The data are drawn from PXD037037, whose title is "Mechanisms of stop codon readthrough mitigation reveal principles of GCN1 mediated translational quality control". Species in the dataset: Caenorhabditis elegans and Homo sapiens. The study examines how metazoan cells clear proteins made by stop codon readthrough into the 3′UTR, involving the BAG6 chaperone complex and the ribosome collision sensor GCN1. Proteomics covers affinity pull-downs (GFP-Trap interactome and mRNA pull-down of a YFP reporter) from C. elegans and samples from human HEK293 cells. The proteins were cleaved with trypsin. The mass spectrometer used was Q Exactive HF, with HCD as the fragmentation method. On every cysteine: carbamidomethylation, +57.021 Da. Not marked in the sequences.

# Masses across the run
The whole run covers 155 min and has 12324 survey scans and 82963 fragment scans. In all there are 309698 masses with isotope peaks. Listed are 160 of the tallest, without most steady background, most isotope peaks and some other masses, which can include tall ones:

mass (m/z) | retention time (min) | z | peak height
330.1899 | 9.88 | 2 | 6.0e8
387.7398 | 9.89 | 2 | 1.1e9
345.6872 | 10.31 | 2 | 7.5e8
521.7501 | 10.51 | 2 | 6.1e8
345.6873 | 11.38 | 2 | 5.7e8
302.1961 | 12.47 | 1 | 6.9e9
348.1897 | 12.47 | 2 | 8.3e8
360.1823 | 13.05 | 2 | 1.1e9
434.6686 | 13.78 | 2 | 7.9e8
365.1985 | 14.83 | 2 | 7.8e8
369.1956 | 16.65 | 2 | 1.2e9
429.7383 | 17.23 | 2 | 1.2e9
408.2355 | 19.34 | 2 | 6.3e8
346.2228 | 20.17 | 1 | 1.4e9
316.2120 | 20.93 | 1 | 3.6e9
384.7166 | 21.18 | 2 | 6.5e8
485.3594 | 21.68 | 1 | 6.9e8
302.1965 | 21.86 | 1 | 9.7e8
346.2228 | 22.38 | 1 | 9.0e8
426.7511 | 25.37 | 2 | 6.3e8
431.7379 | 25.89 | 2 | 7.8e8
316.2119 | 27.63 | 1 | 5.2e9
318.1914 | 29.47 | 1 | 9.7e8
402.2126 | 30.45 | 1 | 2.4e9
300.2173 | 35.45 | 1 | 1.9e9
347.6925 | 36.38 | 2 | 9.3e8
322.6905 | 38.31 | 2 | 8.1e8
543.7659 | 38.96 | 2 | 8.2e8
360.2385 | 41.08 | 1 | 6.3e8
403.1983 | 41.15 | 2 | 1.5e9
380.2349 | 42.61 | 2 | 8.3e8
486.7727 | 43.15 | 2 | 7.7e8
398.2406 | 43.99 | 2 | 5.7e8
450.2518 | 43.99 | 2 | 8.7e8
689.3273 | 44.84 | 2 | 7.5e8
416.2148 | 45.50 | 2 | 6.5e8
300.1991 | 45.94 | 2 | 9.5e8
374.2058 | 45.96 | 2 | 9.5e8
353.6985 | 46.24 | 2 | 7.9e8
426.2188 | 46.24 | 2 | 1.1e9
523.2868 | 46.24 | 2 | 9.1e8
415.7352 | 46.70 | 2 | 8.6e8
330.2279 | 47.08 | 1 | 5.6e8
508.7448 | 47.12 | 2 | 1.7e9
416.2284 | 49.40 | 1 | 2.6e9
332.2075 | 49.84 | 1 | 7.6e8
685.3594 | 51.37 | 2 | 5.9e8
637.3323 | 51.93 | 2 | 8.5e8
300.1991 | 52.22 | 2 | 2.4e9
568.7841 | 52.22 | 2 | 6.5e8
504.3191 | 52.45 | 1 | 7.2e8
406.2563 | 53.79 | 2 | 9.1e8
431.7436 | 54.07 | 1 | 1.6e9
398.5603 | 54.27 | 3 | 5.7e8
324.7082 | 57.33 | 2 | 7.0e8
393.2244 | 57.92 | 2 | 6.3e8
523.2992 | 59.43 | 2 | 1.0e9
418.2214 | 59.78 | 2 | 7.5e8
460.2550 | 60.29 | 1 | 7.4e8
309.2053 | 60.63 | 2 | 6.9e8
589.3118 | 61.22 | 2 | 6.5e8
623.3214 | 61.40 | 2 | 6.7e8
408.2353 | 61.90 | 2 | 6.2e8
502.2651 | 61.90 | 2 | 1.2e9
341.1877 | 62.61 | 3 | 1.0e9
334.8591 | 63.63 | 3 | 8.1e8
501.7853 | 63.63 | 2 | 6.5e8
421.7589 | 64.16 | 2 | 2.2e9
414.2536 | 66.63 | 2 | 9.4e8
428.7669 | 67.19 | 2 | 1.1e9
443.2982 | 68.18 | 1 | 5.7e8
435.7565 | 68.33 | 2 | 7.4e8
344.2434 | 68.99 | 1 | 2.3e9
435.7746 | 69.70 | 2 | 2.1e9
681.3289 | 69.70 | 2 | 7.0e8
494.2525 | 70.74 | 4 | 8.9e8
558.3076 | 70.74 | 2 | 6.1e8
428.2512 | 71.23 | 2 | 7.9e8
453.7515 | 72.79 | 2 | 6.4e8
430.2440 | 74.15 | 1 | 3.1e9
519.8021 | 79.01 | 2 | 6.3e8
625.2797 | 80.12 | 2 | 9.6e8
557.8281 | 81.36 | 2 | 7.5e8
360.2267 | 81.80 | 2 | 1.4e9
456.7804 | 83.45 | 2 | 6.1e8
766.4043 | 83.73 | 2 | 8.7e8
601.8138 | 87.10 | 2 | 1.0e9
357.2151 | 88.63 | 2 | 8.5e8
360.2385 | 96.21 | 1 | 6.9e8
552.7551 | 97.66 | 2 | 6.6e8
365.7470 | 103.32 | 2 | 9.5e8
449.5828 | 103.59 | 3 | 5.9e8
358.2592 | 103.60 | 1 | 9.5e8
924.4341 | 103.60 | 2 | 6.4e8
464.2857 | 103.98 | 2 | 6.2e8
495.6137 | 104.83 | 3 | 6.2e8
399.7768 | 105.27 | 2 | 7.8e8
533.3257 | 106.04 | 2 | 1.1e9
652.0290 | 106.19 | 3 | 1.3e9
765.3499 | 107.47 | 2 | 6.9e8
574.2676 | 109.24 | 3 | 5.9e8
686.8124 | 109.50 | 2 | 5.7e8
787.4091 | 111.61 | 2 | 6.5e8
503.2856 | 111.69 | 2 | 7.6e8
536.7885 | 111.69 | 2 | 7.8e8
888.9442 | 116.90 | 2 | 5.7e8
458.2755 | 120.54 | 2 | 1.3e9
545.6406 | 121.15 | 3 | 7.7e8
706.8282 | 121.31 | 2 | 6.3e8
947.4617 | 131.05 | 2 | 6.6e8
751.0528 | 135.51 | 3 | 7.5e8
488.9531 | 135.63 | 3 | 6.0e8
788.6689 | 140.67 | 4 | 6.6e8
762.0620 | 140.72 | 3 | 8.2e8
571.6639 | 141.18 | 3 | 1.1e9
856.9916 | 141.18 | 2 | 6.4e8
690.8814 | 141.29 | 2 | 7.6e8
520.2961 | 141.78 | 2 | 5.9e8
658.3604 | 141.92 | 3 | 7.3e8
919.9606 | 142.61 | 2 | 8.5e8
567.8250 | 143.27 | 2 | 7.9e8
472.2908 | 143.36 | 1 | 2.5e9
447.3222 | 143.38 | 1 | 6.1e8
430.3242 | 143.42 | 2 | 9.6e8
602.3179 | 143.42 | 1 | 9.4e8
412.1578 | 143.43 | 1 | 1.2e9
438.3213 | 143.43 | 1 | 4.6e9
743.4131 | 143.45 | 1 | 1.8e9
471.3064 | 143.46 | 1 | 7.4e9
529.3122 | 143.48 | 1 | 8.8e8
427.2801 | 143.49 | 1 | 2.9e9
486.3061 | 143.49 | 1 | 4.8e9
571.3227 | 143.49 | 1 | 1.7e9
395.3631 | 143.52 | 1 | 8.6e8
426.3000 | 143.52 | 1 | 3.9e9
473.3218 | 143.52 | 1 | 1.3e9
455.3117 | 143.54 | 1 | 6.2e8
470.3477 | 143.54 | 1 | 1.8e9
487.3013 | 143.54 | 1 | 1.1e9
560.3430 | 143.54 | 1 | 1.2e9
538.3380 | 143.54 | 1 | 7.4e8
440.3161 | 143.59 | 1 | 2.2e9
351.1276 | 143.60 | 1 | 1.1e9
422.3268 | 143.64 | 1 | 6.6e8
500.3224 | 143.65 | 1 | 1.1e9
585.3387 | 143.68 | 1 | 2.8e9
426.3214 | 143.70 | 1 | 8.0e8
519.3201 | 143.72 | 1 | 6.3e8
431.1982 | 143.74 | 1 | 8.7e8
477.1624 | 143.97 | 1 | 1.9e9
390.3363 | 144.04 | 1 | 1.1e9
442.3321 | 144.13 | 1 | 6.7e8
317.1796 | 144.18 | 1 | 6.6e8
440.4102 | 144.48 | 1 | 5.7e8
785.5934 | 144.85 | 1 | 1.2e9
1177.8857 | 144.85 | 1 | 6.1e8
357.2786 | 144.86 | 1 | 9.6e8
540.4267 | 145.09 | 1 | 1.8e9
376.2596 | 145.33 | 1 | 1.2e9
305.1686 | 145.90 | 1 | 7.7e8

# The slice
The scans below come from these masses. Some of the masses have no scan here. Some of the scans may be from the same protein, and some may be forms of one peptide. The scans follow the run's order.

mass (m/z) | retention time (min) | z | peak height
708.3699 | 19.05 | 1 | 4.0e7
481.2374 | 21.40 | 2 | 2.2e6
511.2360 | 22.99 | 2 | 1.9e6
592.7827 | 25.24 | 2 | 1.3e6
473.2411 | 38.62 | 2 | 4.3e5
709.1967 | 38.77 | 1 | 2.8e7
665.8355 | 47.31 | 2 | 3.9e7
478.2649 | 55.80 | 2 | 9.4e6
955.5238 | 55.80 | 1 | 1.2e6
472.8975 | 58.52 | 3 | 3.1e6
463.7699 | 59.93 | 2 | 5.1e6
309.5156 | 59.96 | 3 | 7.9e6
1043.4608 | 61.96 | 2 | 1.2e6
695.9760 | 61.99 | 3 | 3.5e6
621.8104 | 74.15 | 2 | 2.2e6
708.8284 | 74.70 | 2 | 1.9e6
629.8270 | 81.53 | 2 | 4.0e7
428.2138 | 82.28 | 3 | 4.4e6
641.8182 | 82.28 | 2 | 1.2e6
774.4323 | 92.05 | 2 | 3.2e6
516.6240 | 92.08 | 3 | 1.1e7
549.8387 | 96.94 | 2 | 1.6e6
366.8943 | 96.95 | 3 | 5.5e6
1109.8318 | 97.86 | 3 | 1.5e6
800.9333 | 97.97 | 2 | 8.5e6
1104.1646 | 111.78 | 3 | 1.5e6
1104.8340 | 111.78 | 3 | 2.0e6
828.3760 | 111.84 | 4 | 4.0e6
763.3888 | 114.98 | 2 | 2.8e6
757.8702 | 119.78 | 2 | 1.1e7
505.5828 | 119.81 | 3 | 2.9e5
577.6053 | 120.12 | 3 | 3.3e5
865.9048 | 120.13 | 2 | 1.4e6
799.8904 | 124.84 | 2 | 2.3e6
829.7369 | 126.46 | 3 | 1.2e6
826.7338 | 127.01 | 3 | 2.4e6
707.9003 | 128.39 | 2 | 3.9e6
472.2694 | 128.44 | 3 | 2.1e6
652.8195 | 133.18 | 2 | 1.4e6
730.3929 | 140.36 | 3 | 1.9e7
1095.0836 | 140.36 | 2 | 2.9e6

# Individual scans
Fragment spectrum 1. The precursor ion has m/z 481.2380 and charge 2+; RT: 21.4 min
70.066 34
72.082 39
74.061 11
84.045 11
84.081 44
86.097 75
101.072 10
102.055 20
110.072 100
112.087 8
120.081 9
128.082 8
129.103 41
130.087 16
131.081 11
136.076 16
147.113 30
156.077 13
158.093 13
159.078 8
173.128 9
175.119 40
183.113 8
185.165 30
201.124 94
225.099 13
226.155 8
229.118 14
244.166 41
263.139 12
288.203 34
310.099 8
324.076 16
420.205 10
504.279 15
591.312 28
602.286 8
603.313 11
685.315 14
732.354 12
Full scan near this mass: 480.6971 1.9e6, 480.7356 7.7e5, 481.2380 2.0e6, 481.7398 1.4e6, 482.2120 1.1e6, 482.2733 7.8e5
Peak labels:
y1	147.113
y2	244.166
y5	602.286
y1-H2O	129.103
y1-NH3	130.087
y2-H2O	226.155
y6-CH4SO	685.315
a2	185.165
Imm-P	70.066
Imm-V	72.082
Imm-E-H2O	84.045
Imm-K-NH3	84.081
Imm-L/I	86.097
Imm-E	102.055
Peptide: VLM(ox)DENPK - strong, 90%

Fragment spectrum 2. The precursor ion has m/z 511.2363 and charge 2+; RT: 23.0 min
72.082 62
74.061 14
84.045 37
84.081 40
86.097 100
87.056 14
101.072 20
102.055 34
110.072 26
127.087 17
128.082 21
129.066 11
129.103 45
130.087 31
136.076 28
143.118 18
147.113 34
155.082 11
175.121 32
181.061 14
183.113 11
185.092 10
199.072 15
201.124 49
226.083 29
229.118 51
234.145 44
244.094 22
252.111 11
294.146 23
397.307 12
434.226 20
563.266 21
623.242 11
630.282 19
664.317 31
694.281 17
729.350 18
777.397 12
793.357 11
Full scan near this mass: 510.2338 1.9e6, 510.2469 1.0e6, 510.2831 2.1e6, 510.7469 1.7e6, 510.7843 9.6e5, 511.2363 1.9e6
Peak labels:
y1	175.121
y5	623.242
y6	694.281
y7	793.357
b2	229.118
y6-CH4SO	630.282
y7-CH4SO	729.350
a2	201.124
internal AGD	244.094
Imm-V	72.082
Imm-E-H2O	84.045
Imm-E	102.055
Peptide: VEVAGDM(ox)ER - very strong, 99%

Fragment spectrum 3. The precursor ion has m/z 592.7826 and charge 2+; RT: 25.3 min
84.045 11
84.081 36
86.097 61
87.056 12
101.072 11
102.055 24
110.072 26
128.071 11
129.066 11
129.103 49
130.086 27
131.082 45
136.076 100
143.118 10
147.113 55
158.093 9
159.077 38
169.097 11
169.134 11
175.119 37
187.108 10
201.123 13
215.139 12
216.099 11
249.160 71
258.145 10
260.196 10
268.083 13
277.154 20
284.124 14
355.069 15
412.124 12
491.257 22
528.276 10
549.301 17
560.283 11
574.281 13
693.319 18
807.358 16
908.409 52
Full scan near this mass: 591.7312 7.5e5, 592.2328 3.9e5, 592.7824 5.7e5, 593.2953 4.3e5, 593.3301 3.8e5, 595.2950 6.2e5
Peak labels:
y1	175.119
y4	491.257
y6	693.319
y7	807.358
y8	908.409
b2	277.154
y1-NH3	158.093
a2	249.160
internal LT	215.139
internal TN	216.099
Imm-L/I	86.097
Imm-N	87.056
Imm-Y	136.076
Peptide: YLTNSDTTNR - very strong, 99%

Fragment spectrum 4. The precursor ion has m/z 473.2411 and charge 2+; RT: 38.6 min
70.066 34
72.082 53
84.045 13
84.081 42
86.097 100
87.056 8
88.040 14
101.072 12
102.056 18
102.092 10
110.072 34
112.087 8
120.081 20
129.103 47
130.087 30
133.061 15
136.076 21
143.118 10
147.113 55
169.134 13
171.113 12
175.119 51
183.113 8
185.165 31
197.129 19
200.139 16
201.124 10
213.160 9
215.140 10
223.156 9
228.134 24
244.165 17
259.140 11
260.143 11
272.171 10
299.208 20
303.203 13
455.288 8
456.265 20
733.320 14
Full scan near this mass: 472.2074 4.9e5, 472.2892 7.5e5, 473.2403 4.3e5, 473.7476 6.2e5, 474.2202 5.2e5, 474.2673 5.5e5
Peak labels:
y1	147.113
y2	244.165
y6	733.320
b2	213.160
y1-H2O	129.103
y1-NH3	130.087
a2	185.165
Imm-P	70.066
Imm-V	72.082
Imm-E-H2O	84.045
Imm-K-NH3	84.081
Imm-L/I	86.097
Imm-N	87.056
Imm-D	88.040
Imm-E	102.056
Peptide: VLMDENPK - strong, 90%

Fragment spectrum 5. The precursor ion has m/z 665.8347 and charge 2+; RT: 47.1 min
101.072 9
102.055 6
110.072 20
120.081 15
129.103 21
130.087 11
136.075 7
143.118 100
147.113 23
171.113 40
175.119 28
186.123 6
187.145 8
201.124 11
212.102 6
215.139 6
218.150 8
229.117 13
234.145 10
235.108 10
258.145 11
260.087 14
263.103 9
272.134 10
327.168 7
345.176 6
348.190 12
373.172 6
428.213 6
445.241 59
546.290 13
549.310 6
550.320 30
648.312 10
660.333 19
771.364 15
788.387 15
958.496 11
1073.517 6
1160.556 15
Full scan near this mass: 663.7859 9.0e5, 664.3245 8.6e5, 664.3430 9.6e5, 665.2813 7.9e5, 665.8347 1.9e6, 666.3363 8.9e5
Peak labels:
y1	147.113
y2	234.145
y3	348.190
y4	445.241
y5	546.290
y6	660.333
y7	788.387
y9	958.496
y10	1073.517
y11	1160.556
b2	171.113
b3	258.145
b4	373.172
y1-H2O	129.103
y1-NH3	130.087
y4-NH3	428.213
y7-NH3	771.364
a2	143.118
a4	345.176
internal IS	201.124
internal PN	212.102
internal SDG	260.087
Imm-Q	101.072
Peptide: GISDGLQNTPNSK - very strong, 99%

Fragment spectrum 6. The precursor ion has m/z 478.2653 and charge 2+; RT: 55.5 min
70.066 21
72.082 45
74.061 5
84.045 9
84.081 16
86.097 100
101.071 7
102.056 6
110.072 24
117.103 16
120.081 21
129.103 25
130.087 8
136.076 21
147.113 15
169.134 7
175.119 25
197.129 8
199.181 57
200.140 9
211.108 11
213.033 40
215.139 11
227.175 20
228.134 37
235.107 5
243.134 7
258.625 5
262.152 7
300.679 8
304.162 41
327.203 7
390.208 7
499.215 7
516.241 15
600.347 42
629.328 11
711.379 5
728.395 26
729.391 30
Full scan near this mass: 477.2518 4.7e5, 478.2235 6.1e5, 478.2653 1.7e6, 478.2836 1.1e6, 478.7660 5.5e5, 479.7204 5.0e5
Peak labels:
y1	175.119
y2	304.162
y4	516.241
y4^2	258.625
y5	629.328
y6	728.395
b2	228.134
b3	327.203
y4-NH3	499.215
b2-NH3	211.108
a2	200.140
Imm-P	70.066
Imm-V	72.082
Imm-E-H2O	84.045
Imm-L/I	86.097
Imm-Q	101.071
Imm-E	102.056
Peptide: VQVLPDER - very strong, 98%

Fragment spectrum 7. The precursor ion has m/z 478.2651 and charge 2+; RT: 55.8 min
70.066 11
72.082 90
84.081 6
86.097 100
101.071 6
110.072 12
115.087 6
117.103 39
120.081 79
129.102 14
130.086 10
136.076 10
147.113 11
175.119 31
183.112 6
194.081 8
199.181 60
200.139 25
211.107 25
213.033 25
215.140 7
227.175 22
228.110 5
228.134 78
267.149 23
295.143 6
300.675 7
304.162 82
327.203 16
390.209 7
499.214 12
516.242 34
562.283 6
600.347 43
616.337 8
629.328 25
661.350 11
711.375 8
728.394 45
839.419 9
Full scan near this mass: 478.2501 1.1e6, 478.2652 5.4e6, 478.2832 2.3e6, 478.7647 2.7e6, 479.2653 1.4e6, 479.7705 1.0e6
Same precursor as scan 6 and at about the same time. Shared peaks include scan 6's b2, b3, y1, y2, y4, y5 and y6.
Peak labels:
y1	175.119
y2	304.162
y4	516.242
y5	629.328
y6	728.394
b2	228.134
b3	327.203
y4-NH3	499.214
y7-NH3	839.419
b2-NH3	211.107
a2	200.139
Imm-P	70.066
Imm-V	72.082
Imm-L/I	86.097
Imm-Q	101.071
Peptide: VQVLPDER - very strong, 99%

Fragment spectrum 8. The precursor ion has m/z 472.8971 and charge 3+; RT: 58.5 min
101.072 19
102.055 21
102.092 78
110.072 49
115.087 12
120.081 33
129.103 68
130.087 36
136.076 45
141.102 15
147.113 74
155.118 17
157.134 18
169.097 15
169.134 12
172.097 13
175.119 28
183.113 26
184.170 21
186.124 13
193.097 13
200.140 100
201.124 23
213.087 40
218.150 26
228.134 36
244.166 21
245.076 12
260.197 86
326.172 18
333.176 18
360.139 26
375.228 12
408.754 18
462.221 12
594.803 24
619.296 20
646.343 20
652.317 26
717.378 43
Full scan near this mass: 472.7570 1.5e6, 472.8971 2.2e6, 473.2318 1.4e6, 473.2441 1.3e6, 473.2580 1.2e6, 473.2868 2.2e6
Peak labels:
y1	147.113
y2	260.197
y5	619.296
y1-H2O	129.103
y1-NH3	130.087
a2	186.124
Imm-Q	101.072
Imm-E	102.055
Imm-H	110.072
Imm-F	120.081
Peptide: NVHFQATDDELK - moderate, 80%; else another sequence or form - very weak, 20%
Likely co-fragmented peptide: NLAALEDAK [z=2] - y2 218.150, b2 228.134, y3 333.176, y4 462.221, y6 646.343, y7 717.378

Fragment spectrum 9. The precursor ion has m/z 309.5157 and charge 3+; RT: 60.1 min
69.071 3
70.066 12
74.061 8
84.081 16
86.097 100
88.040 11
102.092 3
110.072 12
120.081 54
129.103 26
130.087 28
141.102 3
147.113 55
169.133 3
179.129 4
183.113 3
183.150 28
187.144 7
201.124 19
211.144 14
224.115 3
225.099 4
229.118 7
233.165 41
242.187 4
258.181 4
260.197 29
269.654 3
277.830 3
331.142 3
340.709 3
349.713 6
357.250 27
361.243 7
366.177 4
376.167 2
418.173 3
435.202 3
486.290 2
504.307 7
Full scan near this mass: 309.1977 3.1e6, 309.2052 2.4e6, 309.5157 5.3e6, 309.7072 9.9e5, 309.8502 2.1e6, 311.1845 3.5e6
Peak labels:
y1	147.113
y1^2	74.061
y2	260.197
y3	361.243
y6^2	349.713
b2	229.118
b3	366.177
y1-H2O	129.103
y1-NH3	130.087
y2-H2O	242.187
y6-H2O^2	340.709
b4-H2O	435.202
a1	88.040
a2	201.124
internal HS	225.099
Imm-K-NH3	84.081
Imm-L/I	86.097
Imm-H	110.072
Peptide: DIHSLTLK - very strong, 99%

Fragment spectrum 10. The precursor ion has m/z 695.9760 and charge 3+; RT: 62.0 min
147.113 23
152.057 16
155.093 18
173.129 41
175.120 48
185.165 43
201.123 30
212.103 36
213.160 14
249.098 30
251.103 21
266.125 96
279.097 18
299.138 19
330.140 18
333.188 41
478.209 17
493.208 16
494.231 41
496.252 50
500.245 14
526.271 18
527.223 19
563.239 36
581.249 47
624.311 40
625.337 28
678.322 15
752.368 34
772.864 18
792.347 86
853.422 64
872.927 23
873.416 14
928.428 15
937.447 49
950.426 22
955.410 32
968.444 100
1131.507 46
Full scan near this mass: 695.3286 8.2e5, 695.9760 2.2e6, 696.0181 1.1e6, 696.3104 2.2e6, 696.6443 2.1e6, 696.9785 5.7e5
Peak labels:
y1	175.120
y3	333.188
y4	496.252
y5	624.311
y6	752.368
y7	853.422
y8	968.444
y9	1131.507
b2	266.125
b5	581.249
b7	792.347
b8	955.410
b8^2	478.209
y8-H2O	950.426
b2-NH3	249.098
b5-H2O	563.239
internal PN	212.103
internal YD-CO	251.103
internal YD	279.097
internal SPN	299.138
Peptide: HQPMSPNYYDTQQYGTR - very strong, 99%

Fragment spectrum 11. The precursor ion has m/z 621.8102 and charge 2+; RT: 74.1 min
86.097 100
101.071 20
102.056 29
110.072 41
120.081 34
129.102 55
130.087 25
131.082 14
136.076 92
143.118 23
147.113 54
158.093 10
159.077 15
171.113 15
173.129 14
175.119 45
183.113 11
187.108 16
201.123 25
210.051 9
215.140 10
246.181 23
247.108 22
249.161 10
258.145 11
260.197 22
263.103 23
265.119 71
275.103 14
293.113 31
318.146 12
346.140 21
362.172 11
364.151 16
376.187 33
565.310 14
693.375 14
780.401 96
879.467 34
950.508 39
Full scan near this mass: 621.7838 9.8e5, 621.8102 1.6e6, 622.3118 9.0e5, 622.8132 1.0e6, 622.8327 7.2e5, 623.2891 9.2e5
Peak labels:
y1	175.119
y4	565.310
y5	693.375
y6	780.401
y7	879.467
y8	950.508
b2	293.113
b3	364.151
y1-NH3	158.093
b2-H2O	275.103
b3-H2O	346.140
a1	102.056
a2	265.119
internal AV-CO	143.118
internal AV	171.113
internal VS	187.108
internal AVS	258.145
Imm-L/I	86.097
Imm-Q	101.071
Imm-Y	136.076
Peptide: EYAVSQNYLR - very strong, 99%

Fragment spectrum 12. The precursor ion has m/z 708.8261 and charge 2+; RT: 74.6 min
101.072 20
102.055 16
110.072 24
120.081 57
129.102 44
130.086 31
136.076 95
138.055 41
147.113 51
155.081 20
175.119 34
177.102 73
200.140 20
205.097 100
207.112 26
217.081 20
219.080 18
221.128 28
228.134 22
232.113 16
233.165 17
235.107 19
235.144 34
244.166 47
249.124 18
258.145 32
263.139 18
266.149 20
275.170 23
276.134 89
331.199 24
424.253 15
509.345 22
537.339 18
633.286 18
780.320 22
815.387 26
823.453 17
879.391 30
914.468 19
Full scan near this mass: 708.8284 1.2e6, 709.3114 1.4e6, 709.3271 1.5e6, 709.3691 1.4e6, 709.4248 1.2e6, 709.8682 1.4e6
Peak labels:
y1	147.113
y2	275.170
y5	633.286
y6	780.320
y7	879.391
b2	205.097
b3	276.134
y1-H2O	129.102
y1-NH3	130.086
y2-NH3	258.145
y7-CH4SO	815.387
a2	177.102
internal AY-CO	207.112
internal AY	235.107
internal YV-CO	235.144
internal YV	263.139
Imm-Q	101.072
Imm-E	102.055
Imm-F	120.081
Imm-Y	136.076
Peptide: GFAYVVM(ox)ENDQK - very strong, 99%

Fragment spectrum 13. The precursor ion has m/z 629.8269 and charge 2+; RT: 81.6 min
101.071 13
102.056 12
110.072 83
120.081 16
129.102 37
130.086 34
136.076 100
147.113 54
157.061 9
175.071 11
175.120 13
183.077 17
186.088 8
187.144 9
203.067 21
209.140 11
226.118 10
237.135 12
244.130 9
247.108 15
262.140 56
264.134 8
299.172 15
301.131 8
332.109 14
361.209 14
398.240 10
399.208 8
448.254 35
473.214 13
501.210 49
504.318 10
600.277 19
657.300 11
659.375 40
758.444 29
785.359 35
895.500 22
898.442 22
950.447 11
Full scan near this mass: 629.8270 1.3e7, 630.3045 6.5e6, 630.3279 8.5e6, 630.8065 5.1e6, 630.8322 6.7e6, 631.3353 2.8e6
Peak labels:
y1	147.113
y2	262.140
y3	361.209
y6	659.375
y7	758.444
y8	895.500
y8^2	448.254
b4	501.210
b5	600.277
b6	657.300
b7	785.359
b8	898.442
y1-H2O	129.102
y1-NH3	130.086
y2-H2O	244.130
b2-H2O	183.077
a1	102.056
a4	473.214
internal GQ	186.088
internal HV-CO	209.140
internal HV	237.135
internal GQL	299.172
internal YH	301.131
internal VGQL	398.240
Imm-Q	101.071
Imm-H	110.072
Imm-Y	136.076
Peptide: (ac)-SAYHVGQLVDK - very strong, 99%

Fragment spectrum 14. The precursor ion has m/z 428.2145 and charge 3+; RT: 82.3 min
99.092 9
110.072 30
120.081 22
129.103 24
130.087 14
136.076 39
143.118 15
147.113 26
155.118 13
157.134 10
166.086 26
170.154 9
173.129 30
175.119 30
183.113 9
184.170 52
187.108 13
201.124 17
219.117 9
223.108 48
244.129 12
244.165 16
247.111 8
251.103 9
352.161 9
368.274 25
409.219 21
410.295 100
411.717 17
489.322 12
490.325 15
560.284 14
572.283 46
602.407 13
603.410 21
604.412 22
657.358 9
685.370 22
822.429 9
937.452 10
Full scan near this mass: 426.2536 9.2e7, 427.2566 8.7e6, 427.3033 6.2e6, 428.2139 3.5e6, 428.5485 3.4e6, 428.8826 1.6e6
Peak labels:
y1	175.119
y3	409.219
y4	572.283
y5	685.370
y6	822.429
y6^2	411.717
y7	937.452
b2	247.111
b2-CH4SO	183.113
a2	219.117
internal VDH	352.161
Imm-H	110.072
Imm-F	120.081
Imm-Y	136.076
Peptide: VM(ox)VDHLYSFR - very strong, 99%

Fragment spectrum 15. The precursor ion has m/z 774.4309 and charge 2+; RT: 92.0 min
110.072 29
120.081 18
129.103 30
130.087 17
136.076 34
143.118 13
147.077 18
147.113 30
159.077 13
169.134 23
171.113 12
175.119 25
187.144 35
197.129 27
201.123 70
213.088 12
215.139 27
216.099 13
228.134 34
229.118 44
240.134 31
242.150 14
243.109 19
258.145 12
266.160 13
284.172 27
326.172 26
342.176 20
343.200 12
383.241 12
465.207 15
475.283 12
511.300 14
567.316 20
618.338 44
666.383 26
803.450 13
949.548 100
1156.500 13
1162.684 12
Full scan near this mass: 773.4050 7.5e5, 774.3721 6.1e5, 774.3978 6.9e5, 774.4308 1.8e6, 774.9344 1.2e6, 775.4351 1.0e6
Peak labels:
y1	147.113
y2	284.172
y3	383.241
y4	511.300
y8	949.548
b2	159.077
b3	258.145
y1-H2O	129.103
y1-NH3	130.087
y2-H2O	266.160
b3-H2O	240.134
internal PDI	326.172
internal VQN	342.176
internal PDIIQ	567.316
internal PDIIQV	666.383
Imm-H	110.072
Peptide: GTVQNVPDIIQVHK - very strong, 99%

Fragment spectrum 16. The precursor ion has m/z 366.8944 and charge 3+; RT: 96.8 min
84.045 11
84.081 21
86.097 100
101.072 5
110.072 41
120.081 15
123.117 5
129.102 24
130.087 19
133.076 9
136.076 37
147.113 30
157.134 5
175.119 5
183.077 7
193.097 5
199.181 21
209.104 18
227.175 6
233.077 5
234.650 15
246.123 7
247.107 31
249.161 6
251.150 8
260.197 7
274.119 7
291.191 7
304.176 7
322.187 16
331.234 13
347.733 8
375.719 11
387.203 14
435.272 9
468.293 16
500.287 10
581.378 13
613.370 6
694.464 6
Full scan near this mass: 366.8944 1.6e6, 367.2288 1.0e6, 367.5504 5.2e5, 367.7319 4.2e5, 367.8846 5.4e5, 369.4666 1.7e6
Peak labels:
y1	147.113
y2	260.197
y3	331.234
y4	468.293
y4^2	234.650
y5	581.378
y5^2	291.191
y6	694.464
y6^2	347.733
y1-H2O	129.102
y1-NH3	130.087
b2-H2O	274.119
b3-H2O	387.203
b4-H2O	500.287
b5-H2O	613.370
b6-H2O^2	375.719
a1	101.072
internal LL-CO	199.181
internal HA	209.104
internal LL	227.175
internal LH	251.150
internal LHA	322.187
internal LLHA	435.272
Imm-Q-NH3	84.045
Imm-K-NH3	84.081
Imm-L/I	86.097
Imm-H	110.072
Imm-Y	136.076
Peptide: QYLLLHALK - very strong, 99%

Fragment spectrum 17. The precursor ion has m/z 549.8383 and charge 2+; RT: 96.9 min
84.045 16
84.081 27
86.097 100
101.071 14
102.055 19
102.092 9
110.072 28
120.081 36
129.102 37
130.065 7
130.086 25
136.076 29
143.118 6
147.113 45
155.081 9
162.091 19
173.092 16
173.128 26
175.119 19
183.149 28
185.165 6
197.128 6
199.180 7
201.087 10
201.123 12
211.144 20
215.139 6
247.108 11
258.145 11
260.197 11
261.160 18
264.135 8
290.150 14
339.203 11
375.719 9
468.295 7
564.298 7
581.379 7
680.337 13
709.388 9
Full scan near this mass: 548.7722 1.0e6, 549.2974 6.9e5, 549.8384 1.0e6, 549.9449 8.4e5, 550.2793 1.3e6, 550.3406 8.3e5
Same neutral mass as scan 16, in a different charge state and at about the same time. Shared peaks include scan 16's y1, y2, y4 and y5.
Peak labels:
y1	147.113
y2	260.197
y4	468.295
y5	581.379
y1-H2O	129.102
y1-NH3	130.086
b6-H2O^2	375.719
a1	101.071
a2	264.135
Imm-Q-NH3	84.045
Imm-K-NH3	84.081
Imm-L/I	86.097
Imm-H	110.072
Imm-Y	136.076
Peptide: QYLLLHALK - very strong, 99%

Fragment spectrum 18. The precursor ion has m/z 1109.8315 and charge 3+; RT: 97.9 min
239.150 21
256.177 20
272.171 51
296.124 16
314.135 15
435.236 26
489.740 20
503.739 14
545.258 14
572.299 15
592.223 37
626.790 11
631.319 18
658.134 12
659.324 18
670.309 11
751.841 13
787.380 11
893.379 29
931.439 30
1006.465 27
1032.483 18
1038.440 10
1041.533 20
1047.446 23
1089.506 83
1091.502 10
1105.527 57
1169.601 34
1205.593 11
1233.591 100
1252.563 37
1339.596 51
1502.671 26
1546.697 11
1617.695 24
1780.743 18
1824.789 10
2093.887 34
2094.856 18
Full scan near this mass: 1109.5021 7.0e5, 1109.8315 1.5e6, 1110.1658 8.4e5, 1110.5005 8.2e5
Peak labels:
y2	272.171
y3	435.236
y4	572.299
y5	659.324
y6	787.380
y8	931.439
y9	1032.483
y10	1089.506
y10^2	545.258
y11	1252.563
y11^2	626.790
y12	1339.596
y12^2	670.309
y13	1502.671
y13^2	751.841
y14	1617.695
y15	1780.743
y18	2093.887
y18^2	1047.446
b2	256.177
b5	631.319
b7	893.379
b8	1006.465
b8^2	503.739
b9	1105.527
b10	1233.591
b13	1546.697
b15	1824.789
y18-H2O^2	1038.440
b2-NH3	239.150
b9-CH4SO	1041.533
b10-CH4SO	1169.601
a10	1205.593
internal PSE-H2O	296.124
internal PSE	314.135
internal PSEYD	592.223
Peptide: VRPYDM(ox)DIVQPSEYDYSYGTGSQSHYPR isolated at M+1 - very strong, 98%

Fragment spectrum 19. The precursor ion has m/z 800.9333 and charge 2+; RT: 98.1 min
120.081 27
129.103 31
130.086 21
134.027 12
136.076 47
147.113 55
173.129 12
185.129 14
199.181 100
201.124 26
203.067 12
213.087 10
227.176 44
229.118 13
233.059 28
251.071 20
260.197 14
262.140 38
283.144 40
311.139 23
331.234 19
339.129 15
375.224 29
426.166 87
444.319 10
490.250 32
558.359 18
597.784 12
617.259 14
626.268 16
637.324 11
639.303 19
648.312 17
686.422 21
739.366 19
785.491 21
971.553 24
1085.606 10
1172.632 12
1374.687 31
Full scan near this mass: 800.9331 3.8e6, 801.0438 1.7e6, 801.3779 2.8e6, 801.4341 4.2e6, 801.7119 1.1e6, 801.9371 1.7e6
Peak labels:
y1	147.113
y2	260.197
y3	331.234
y4	444.319
y5	558.359
y6	686.422
y7	785.491
y9	971.553
y11	1172.632
y13	1374.687
b2	227.176
y1-H2O	129.103
y1-NH3	130.086
a2	199.181
Peptide: LLSDSNGEVQNLAIK - very strong, 99%

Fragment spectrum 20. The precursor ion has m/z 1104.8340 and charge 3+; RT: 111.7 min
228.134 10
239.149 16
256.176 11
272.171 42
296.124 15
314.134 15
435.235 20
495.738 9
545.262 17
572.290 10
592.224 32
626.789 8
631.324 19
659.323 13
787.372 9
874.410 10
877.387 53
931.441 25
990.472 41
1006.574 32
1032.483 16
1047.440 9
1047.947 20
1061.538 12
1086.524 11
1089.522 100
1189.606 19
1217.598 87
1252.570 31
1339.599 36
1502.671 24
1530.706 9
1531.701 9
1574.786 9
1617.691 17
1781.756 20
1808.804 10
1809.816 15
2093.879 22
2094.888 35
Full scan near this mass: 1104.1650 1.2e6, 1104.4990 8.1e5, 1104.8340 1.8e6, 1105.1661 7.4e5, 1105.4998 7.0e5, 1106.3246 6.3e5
Peak labels:
y2	272.171
y3	435.235
y4	572.290
y5	659.323
y7	874.410
y8	931.441
y9	1032.483
y10^2	545.262
y11	1252.570
y11^2	626.789
y12	1339.599
y13	1502.671
y14	1617.691
y18	2093.879
y18^2	1047.440
b2	256.176
b5	631.324
b7	877.387
b8	990.472
b8^2	495.738
b10	1217.598
b15	1808.804
b2-NH3	239.149
a10	1189.606
internal VQ	228.134
internal PSE-H2O	296.124
internal PSE	314.134
internal PSEYD	592.224
y18^2 M+1	1047.947
b15 M+1	1809.816
y18 M+1	2094.888
Peptide: VRPYDMDIVQPSEYDYSYGTGSQSHYPR isolated at M+2 - very strong, 99%

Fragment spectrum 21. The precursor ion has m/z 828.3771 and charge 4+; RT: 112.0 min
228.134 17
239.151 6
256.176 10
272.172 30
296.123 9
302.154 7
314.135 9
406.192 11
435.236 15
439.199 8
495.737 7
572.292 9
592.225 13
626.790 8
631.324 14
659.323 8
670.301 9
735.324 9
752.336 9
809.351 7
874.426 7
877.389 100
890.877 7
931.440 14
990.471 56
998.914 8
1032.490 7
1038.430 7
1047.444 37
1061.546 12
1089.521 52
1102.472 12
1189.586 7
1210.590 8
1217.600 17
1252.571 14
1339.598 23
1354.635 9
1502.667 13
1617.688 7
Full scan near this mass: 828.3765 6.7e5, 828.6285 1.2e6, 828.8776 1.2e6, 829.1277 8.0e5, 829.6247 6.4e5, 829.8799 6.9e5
Peak labels:
y2	272.172
y3	435.236
y4	572.292
y5	659.323
y7	874.426
y8	931.440
y9	1032.490
y11	1252.571
y11^2	626.790
y12	1339.598
y12^2	670.301
y13	1502.667
y14	1617.688
y14^2	809.351
y15^2	890.877
y17^2	998.914
y18^2	1047.444
b2	256.176
b5	631.324
b7	877.389
b7^2	439.199
b8	990.471
b8^2	495.737
b9	1089.521
b10	1217.600
y18-H2O^2	1038.430
b2-NH3	239.151
b18-H2O^2	1102.472
a9	1061.546
internal VQ	228.134
internal PSE-H2O	296.123
internal PSE	314.135
internal PSEYD	592.225
Peptide: VRPYDMDIVQPSEYDYSYGTGSQSHYPR - very strong, 99%

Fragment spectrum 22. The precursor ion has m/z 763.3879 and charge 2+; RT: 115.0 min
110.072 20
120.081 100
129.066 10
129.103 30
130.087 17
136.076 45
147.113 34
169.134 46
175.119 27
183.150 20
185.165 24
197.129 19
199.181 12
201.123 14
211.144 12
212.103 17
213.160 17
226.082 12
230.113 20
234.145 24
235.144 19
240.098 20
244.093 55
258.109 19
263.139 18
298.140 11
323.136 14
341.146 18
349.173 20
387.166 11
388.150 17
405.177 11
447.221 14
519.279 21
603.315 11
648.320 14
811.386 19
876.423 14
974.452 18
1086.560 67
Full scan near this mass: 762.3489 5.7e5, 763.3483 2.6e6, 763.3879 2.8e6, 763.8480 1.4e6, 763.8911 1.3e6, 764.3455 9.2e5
Peak labels:
y1	147.113
y5	447.221
y7	603.315
y9	876.423
y11	1086.560
b2	244.093
b3	341.146
y1-H2O	129.103
y1-NH3	130.087
b2-H2O	226.082
b3-H2O	323.136
Peptide: ENPVPLSWGVGEGGK - very strong, 99%

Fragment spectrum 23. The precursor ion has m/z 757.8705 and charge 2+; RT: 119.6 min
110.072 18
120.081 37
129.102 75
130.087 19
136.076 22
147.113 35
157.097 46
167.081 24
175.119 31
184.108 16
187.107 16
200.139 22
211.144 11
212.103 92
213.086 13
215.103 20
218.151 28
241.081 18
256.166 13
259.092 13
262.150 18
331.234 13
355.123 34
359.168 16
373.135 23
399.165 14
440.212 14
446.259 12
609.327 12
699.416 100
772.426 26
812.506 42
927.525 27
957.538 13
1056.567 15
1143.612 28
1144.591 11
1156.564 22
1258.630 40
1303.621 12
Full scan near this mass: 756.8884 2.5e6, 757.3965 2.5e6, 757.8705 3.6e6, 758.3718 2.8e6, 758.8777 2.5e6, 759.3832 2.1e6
Peak labels:
y1	147.113
y2	218.151
y3	331.234
y4	446.259
y5	609.327
y11	1156.564
y12	1303.621
b2	212.103
b3	359.168
y1-H2O	129.102
y1-NH3	130.087
y2-H2O	200.139
b4-NH3	399.165
a2	184.108
Imm-F	120.081
Imm-Y	136.076
Peptide: PNFGASNAFYDIAK - very strong, 99%

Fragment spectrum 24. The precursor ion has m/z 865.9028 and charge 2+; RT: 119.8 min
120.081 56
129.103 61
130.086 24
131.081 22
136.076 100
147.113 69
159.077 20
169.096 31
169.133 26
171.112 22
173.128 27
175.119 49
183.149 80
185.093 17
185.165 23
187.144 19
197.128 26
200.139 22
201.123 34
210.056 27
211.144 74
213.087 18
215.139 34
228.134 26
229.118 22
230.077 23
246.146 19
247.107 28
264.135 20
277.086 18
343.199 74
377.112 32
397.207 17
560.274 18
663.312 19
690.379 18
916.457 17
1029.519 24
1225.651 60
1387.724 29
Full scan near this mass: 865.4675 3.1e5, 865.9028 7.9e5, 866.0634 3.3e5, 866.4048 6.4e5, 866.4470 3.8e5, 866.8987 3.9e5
Peak labels:
y1	147.113
y3	397.207
y4	560.274
y7	916.457
y8	1029.519
y10	1225.651
b2	230.077
b3	377.112
y1-H2O	129.103
y1-NH3	130.086
Imm-Y	136.076
Peptide: NDM(ox)EPVLENLYSYK - very strong, 99%

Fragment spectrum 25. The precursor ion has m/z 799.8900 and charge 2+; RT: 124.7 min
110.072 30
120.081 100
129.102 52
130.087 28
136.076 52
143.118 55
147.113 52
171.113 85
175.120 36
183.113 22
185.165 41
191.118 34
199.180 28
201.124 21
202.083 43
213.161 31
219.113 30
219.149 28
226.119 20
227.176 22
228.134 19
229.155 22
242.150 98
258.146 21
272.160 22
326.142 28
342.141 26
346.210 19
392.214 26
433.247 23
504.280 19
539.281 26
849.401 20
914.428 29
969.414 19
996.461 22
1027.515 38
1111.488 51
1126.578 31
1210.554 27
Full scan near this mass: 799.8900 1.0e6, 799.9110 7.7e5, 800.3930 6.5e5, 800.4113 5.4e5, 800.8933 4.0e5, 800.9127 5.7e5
Peak labels:
y1	147.113
y3	346.210
y4	433.247
y5	504.280
y8	849.401
y9	996.461
y10	1111.488
y11	1210.554
b2	171.113
b3	242.150
y1-H2O	129.102
y1-NH3	130.087
y2-NH3	258.146
a2	143.118
internal AF-CO	191.118
internal AF	219.113
Imm-F	120.081
Peptide: GIAFVDFDTEASAQK - very strong, 99%

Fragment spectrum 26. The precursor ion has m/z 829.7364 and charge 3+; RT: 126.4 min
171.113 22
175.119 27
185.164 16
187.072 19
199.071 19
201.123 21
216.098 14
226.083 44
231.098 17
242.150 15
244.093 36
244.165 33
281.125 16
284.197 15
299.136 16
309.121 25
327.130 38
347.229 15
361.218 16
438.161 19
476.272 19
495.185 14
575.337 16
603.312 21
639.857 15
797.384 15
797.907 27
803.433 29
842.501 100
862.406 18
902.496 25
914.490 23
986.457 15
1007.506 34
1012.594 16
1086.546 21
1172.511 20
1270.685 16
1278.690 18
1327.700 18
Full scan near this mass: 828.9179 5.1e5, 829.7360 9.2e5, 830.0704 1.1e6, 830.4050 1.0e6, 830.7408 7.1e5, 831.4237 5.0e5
Peak labels:
y3	347.229
y4	476.272
y5	575.337
y8	842.501
y10	1012.594
y12	1278.690
y12^2	639.857
y17^2	914.490
y19^2	1007.506
b2	244.093
b2-H2O	226.083
b3-H2O	327.130
a2	216.098
internal GL	171.113
internal EG	187.072
internal SI	201.123
internal TE	231.098
Peptide: ENTEGEYSGLEHEAVPGIVESIK - strong, 90%

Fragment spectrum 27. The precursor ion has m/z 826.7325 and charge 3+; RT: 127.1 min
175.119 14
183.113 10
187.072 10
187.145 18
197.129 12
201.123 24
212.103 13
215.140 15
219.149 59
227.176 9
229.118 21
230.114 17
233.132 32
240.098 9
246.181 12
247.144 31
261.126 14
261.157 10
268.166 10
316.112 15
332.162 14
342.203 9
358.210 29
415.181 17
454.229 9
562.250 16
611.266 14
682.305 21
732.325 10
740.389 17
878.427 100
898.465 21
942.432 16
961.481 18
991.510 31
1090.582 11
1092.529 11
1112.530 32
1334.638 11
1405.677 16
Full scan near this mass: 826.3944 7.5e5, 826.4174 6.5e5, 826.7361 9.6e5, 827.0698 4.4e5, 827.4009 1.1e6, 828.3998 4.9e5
Peak labels:
y2	246.181
y8	942.432
y10	1112.530
b2	229.118
b3	342.203
b9	991.510
b13-H2O	1405.677
a2	201.123
Peptide: IDITQFSSVM(ox)EVGLSDQNHDVK - strong, 90%
Likely co-fragmented peptide: FVADEVIPVAGEYDK [z=2] - b2 247.144, b5 562.250, y5 611.266, y6 682.305, y8 878.427, y10 1090.582

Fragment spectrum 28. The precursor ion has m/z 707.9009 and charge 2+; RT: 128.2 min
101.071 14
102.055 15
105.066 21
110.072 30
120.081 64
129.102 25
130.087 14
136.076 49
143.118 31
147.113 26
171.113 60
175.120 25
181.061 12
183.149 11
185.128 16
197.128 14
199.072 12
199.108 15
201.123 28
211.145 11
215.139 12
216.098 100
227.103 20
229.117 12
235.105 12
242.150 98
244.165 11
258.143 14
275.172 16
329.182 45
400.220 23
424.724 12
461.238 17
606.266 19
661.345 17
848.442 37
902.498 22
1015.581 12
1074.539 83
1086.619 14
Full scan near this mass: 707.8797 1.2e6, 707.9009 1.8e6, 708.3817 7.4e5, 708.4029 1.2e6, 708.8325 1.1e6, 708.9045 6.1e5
Peak labels:
y1	147.113
y2	275.172
y4	461.238
y6	661.345
y8	902.498
y9	1015.581
y10	1086.619
b2	216.098
b3	329.182
b4	400.220
y1-H2O	129.102
y1-NH3	130.087
y2-NH3	258.143
b2-NH3	199.072
Imm-Q	101.071
Peptide: SQLAIIQSLADQK - very strong, 99%

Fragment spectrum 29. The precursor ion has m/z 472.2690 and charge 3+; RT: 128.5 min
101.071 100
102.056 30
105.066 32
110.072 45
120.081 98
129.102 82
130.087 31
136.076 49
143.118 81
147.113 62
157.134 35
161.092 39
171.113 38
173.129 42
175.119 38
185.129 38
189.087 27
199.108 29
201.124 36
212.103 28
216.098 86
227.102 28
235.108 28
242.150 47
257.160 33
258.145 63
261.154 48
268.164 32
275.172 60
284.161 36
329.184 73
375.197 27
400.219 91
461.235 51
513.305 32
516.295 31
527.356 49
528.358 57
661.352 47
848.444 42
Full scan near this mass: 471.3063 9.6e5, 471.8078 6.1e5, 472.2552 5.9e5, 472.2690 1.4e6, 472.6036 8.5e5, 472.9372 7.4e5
The same neutral mass as scan 28, in a different charge state and at about the same time. Recurring here: that scan's b2, b3, b4, y1, y2, y4 and y6.
Peak labels:
y1	147.113
y2	275.172
y4	461.235
y6	661.352
b2	216.098
b3	329.184
b4	400.219
b5	513.305
y1-H2O	129.102
y1-NH3	130.087
y2-H2O	257.160
y2-NH3	258.145
Imm-Q	101.071
Peptide: SQLAIIQSLADQK - very strong, 99%

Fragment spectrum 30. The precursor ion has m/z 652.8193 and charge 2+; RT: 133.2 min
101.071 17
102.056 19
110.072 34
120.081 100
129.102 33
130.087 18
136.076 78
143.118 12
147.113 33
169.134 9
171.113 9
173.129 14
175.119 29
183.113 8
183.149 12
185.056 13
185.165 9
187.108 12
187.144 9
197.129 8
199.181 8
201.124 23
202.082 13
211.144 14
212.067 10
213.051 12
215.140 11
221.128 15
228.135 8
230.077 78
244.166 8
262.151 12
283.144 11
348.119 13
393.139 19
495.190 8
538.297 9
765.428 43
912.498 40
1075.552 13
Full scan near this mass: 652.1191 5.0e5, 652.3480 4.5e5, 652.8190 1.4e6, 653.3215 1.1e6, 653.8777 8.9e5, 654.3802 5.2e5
Peak labels:
y1	175.119
y2	262.151
y4	538.297
y6	765.428
y7	912.498
y8	1075.552
b2	230.077
b3	393.139
b2-H2O	212.067
b2-NH3	213.051
a2	202.082
internal LS-CO	173.129
internal LS-H2O	183.113
internal LS	201.124
internal IN	228.135
Imm-F	120.081
Imm-Y	136.076
Peptide: DNYFINYLSR - very strong, 99%

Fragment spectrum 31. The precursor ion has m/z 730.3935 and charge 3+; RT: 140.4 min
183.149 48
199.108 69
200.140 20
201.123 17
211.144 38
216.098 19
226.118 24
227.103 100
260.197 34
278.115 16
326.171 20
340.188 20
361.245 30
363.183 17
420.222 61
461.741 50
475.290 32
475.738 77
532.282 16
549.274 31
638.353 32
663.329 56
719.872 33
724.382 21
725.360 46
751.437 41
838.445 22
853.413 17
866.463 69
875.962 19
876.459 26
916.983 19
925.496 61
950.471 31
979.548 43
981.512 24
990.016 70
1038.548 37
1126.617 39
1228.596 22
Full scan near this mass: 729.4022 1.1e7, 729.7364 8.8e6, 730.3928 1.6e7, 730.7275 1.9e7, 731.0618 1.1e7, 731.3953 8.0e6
Peak labels:
y2	260.197
y3	361.245
y4	475.290
y5	638.353
y6	751.437
y7	866.463
y8	979.548
y9	1126.617
y14^2	875.962
y15^2	925.496
y16^2	990.016
y17^2	1038.548
b2	211.144
b3	340.188
b7	838.445
b9^2	532.282
b12^2	719.872
y15-NH3^2	916.983
y16-NH3^2	981.512
a2	183.149
internal PE-CO	199.108
internal NT	216.098
internal PQ	226.118
internal PE	227.103
internal YN	278.115
internal PEV	326.171
internal PEVERN	725.360
y14^2 M+1	876.459
Peptide: LPEVERNPQFLDLYNTIK - very strong, 99%

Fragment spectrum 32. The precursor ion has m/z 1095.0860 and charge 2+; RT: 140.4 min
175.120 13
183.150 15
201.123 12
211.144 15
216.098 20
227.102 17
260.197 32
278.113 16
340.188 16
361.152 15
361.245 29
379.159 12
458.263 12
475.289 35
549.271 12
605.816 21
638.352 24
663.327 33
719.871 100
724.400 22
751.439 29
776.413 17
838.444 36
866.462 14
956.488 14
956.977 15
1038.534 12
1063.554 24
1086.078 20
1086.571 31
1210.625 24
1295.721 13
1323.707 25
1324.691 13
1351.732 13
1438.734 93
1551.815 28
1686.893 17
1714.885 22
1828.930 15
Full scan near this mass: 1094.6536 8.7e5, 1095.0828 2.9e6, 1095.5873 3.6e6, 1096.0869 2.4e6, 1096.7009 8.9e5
The same neutral mass as scan 31, at another charge and at about the same time. Recurring here: scan 31's b12^2, y2, y3, y4, y5, y6, y7 and y17^2.
Peak labels:
y2	260.197
y3	361.245
y4	475.289
y5	638.352
y6	751.439
y7	866.462
y11	1351.732
y17^2	1038.534
b2	211.144
b3	340.188
b6	724.400
b7	838.444
b9	1063.554
b10	1210.625
b10^2	605.816
b11	1323.707
b12	1438.734
b12^2	719.871
b13	1551.815
b13^2	776.413
b14	1714.885
b15	1828.930
y4-NH3	458.263
b16-H2O^2	956.488
b16-NH3^2	956.977
a2	183.150
a11	1295.721
a14	1686.893
p-H2O^2	1086.078
p-NH3^2	1086.571
internal NT	216.098
internal PE	227.102
internal YN	278.113
internal YNT-H2O	361.152
internal YNT	379.159
Peptide: LPEVERNPQFLDLYNTIK - very strong, 99%

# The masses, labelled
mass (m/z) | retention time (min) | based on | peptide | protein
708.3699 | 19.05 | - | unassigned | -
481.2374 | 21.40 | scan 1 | VLM(ox)DENPK | idhg-2
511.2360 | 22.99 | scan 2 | VEVAGDM(ox)ER | Malate dehydrogenase (G5EDW8)
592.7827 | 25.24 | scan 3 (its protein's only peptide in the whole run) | YLTNSDTTNR | lat-1 (rests on one peptide)
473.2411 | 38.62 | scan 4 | VLMDENPK | idhg-2
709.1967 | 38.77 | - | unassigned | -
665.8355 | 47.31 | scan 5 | GISDGLQNTPNSK | Protein tweety homolog (Q21574)
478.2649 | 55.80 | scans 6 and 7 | VQVLPDER | Protein tweety homolog (Q21574)
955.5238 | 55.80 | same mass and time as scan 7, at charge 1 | VQVLPDER | Protein tweety homolog (Q21574)
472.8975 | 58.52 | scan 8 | NVHFQATDDELK (uncertain) | sart-3, if the peptide is right
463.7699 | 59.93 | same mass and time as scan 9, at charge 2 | DIHSLTLK | cand-1
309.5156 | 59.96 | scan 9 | DIHSLTLK | cand-1
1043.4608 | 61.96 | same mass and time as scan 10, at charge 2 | HQPMSPNYYDTQQYGTR | Protein tweety homolog (Q21574)
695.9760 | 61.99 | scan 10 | HQPMSPNYYDTQQYGTR | Protein tweety homolog (Q21574)
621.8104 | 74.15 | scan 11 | EYAVSQNYLR | C44C10.9
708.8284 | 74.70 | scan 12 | GFAYVVM(ox)ENDQK | sart-3
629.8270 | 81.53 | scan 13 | (ac)-SAYHVGQLVDK | cand-1
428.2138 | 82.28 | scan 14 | VM(ox)VDHLYSFR | cand-1
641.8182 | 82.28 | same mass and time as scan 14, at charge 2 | VM(ox)VDHLYSFR | cand-1
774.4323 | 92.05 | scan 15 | GTVQNVPDIIQVHK | lst-4
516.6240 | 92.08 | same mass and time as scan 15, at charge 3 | GTVQNVPDIIQVHK | lst-4
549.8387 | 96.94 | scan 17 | QYLLLHALK | cand-1
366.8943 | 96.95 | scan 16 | QYLLLHALK | cand-1
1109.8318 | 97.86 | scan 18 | VRPYDM(ox)DIVQPSEYDYSYGTGSQSHYPR isolated at M+1 | Protein tweety homolog (Q21574)
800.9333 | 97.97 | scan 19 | LLSDSNGEVQNLAIK | cand-1
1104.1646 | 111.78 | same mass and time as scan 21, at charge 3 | VRPYDMDIVQPSEYDYSYGTGSQSHYPR | Protein tweety homolog (Q21574)
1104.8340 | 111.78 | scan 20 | VRPYDMDIVQPSEYDYSYGTGSQSHYPR isolated at M+2 | Protein tweety homolog (Q21574)
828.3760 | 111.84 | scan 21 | VRPYDMDIVQPSEYDYSYGTGSQSHYPR | Protein tweety homolog (Q21574)
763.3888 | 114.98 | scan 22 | ENPVPLSWGVGEGGK | Malate dehydrogenase (G5EDW8)
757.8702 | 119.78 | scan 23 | PNFGASNAFYDIAK | Protein tweety homolog (Q21574)
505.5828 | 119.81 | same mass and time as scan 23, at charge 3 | PNFGASNAFYDIAK | Protein tweety homolog (Q21574)
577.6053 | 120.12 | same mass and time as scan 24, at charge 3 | NDM(ox)EPVLENLYSYK | lst-4
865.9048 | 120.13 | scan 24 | NDM(ox)EPVLENLYSYK | lst-4
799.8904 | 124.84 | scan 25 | GIAFVDFDTEASAQK | sart-3
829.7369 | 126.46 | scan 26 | ENTEGEYSGLEHEAVPGIVESIK | idhg-2
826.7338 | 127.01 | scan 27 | IDITQFSSVM(ox)EVGLSDQNHDVK | cand-1
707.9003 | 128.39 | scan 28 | SQLAIIQSLADQK | cand-1
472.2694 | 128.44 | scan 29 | SQLAIIQSLADQK | cand-1
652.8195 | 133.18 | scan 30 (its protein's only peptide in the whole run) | DNYFINYLSR | hid-1 (rests on one peptide)
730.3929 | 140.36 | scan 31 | LPEVERNPQFLDLYNTIK | cand-1
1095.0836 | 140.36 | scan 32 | LPEVERNPQFLDLYNTIK | cand-1

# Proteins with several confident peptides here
- Scans 1, 4 and 26: 2 peptides of Isocitrate dehydrogenase [NAD] subunit, mitochondrial (idhg-2, Q95YD8). These scans cover residues 148-170 and 365-372 of its 373 residues.
- Scans 2 and 22: 2 peptides of Malate dehydrogenase (CELE_VF13D12L.3, G5EDW8). These scans cover residues 238-252 and 354-362 of its 400 residues.
- Scans 5, 6, 7, 10, 18, 20, 21 and 23: 5 peptides of Protein tweety homolog (CELE_M28.8, Q21574). These scans cover residues 38-64 and 754-806 of its 831 residues.
- Scans 9, 13, 14, 16, 17, 19, 27, 28, 29, 31 and 32: 8 peptides of Cullin-associated NEDD8-dissociated protein 1 (cand-1, G5ED41). These scans cover residues 2-12, 54-68, 104-111, 179-188, 451-463, 938-946, 1140-1161 and 1228-1245 of its 1274 residues.
- Scans 12 and 25: 2 peptides of Spliceosome associated factor 3, U4/U6 recycling protein (sart-3, Q17430). These scans cover residues 633-644 and 724-738 of its 836 residues. Scan 8 may belong here too.
- Scans 15 and 24: 2 peptides of Sorting nexin lst-4 (lst-4, Q8I4E2). These scans cover residues 462-489 of its 566 residues.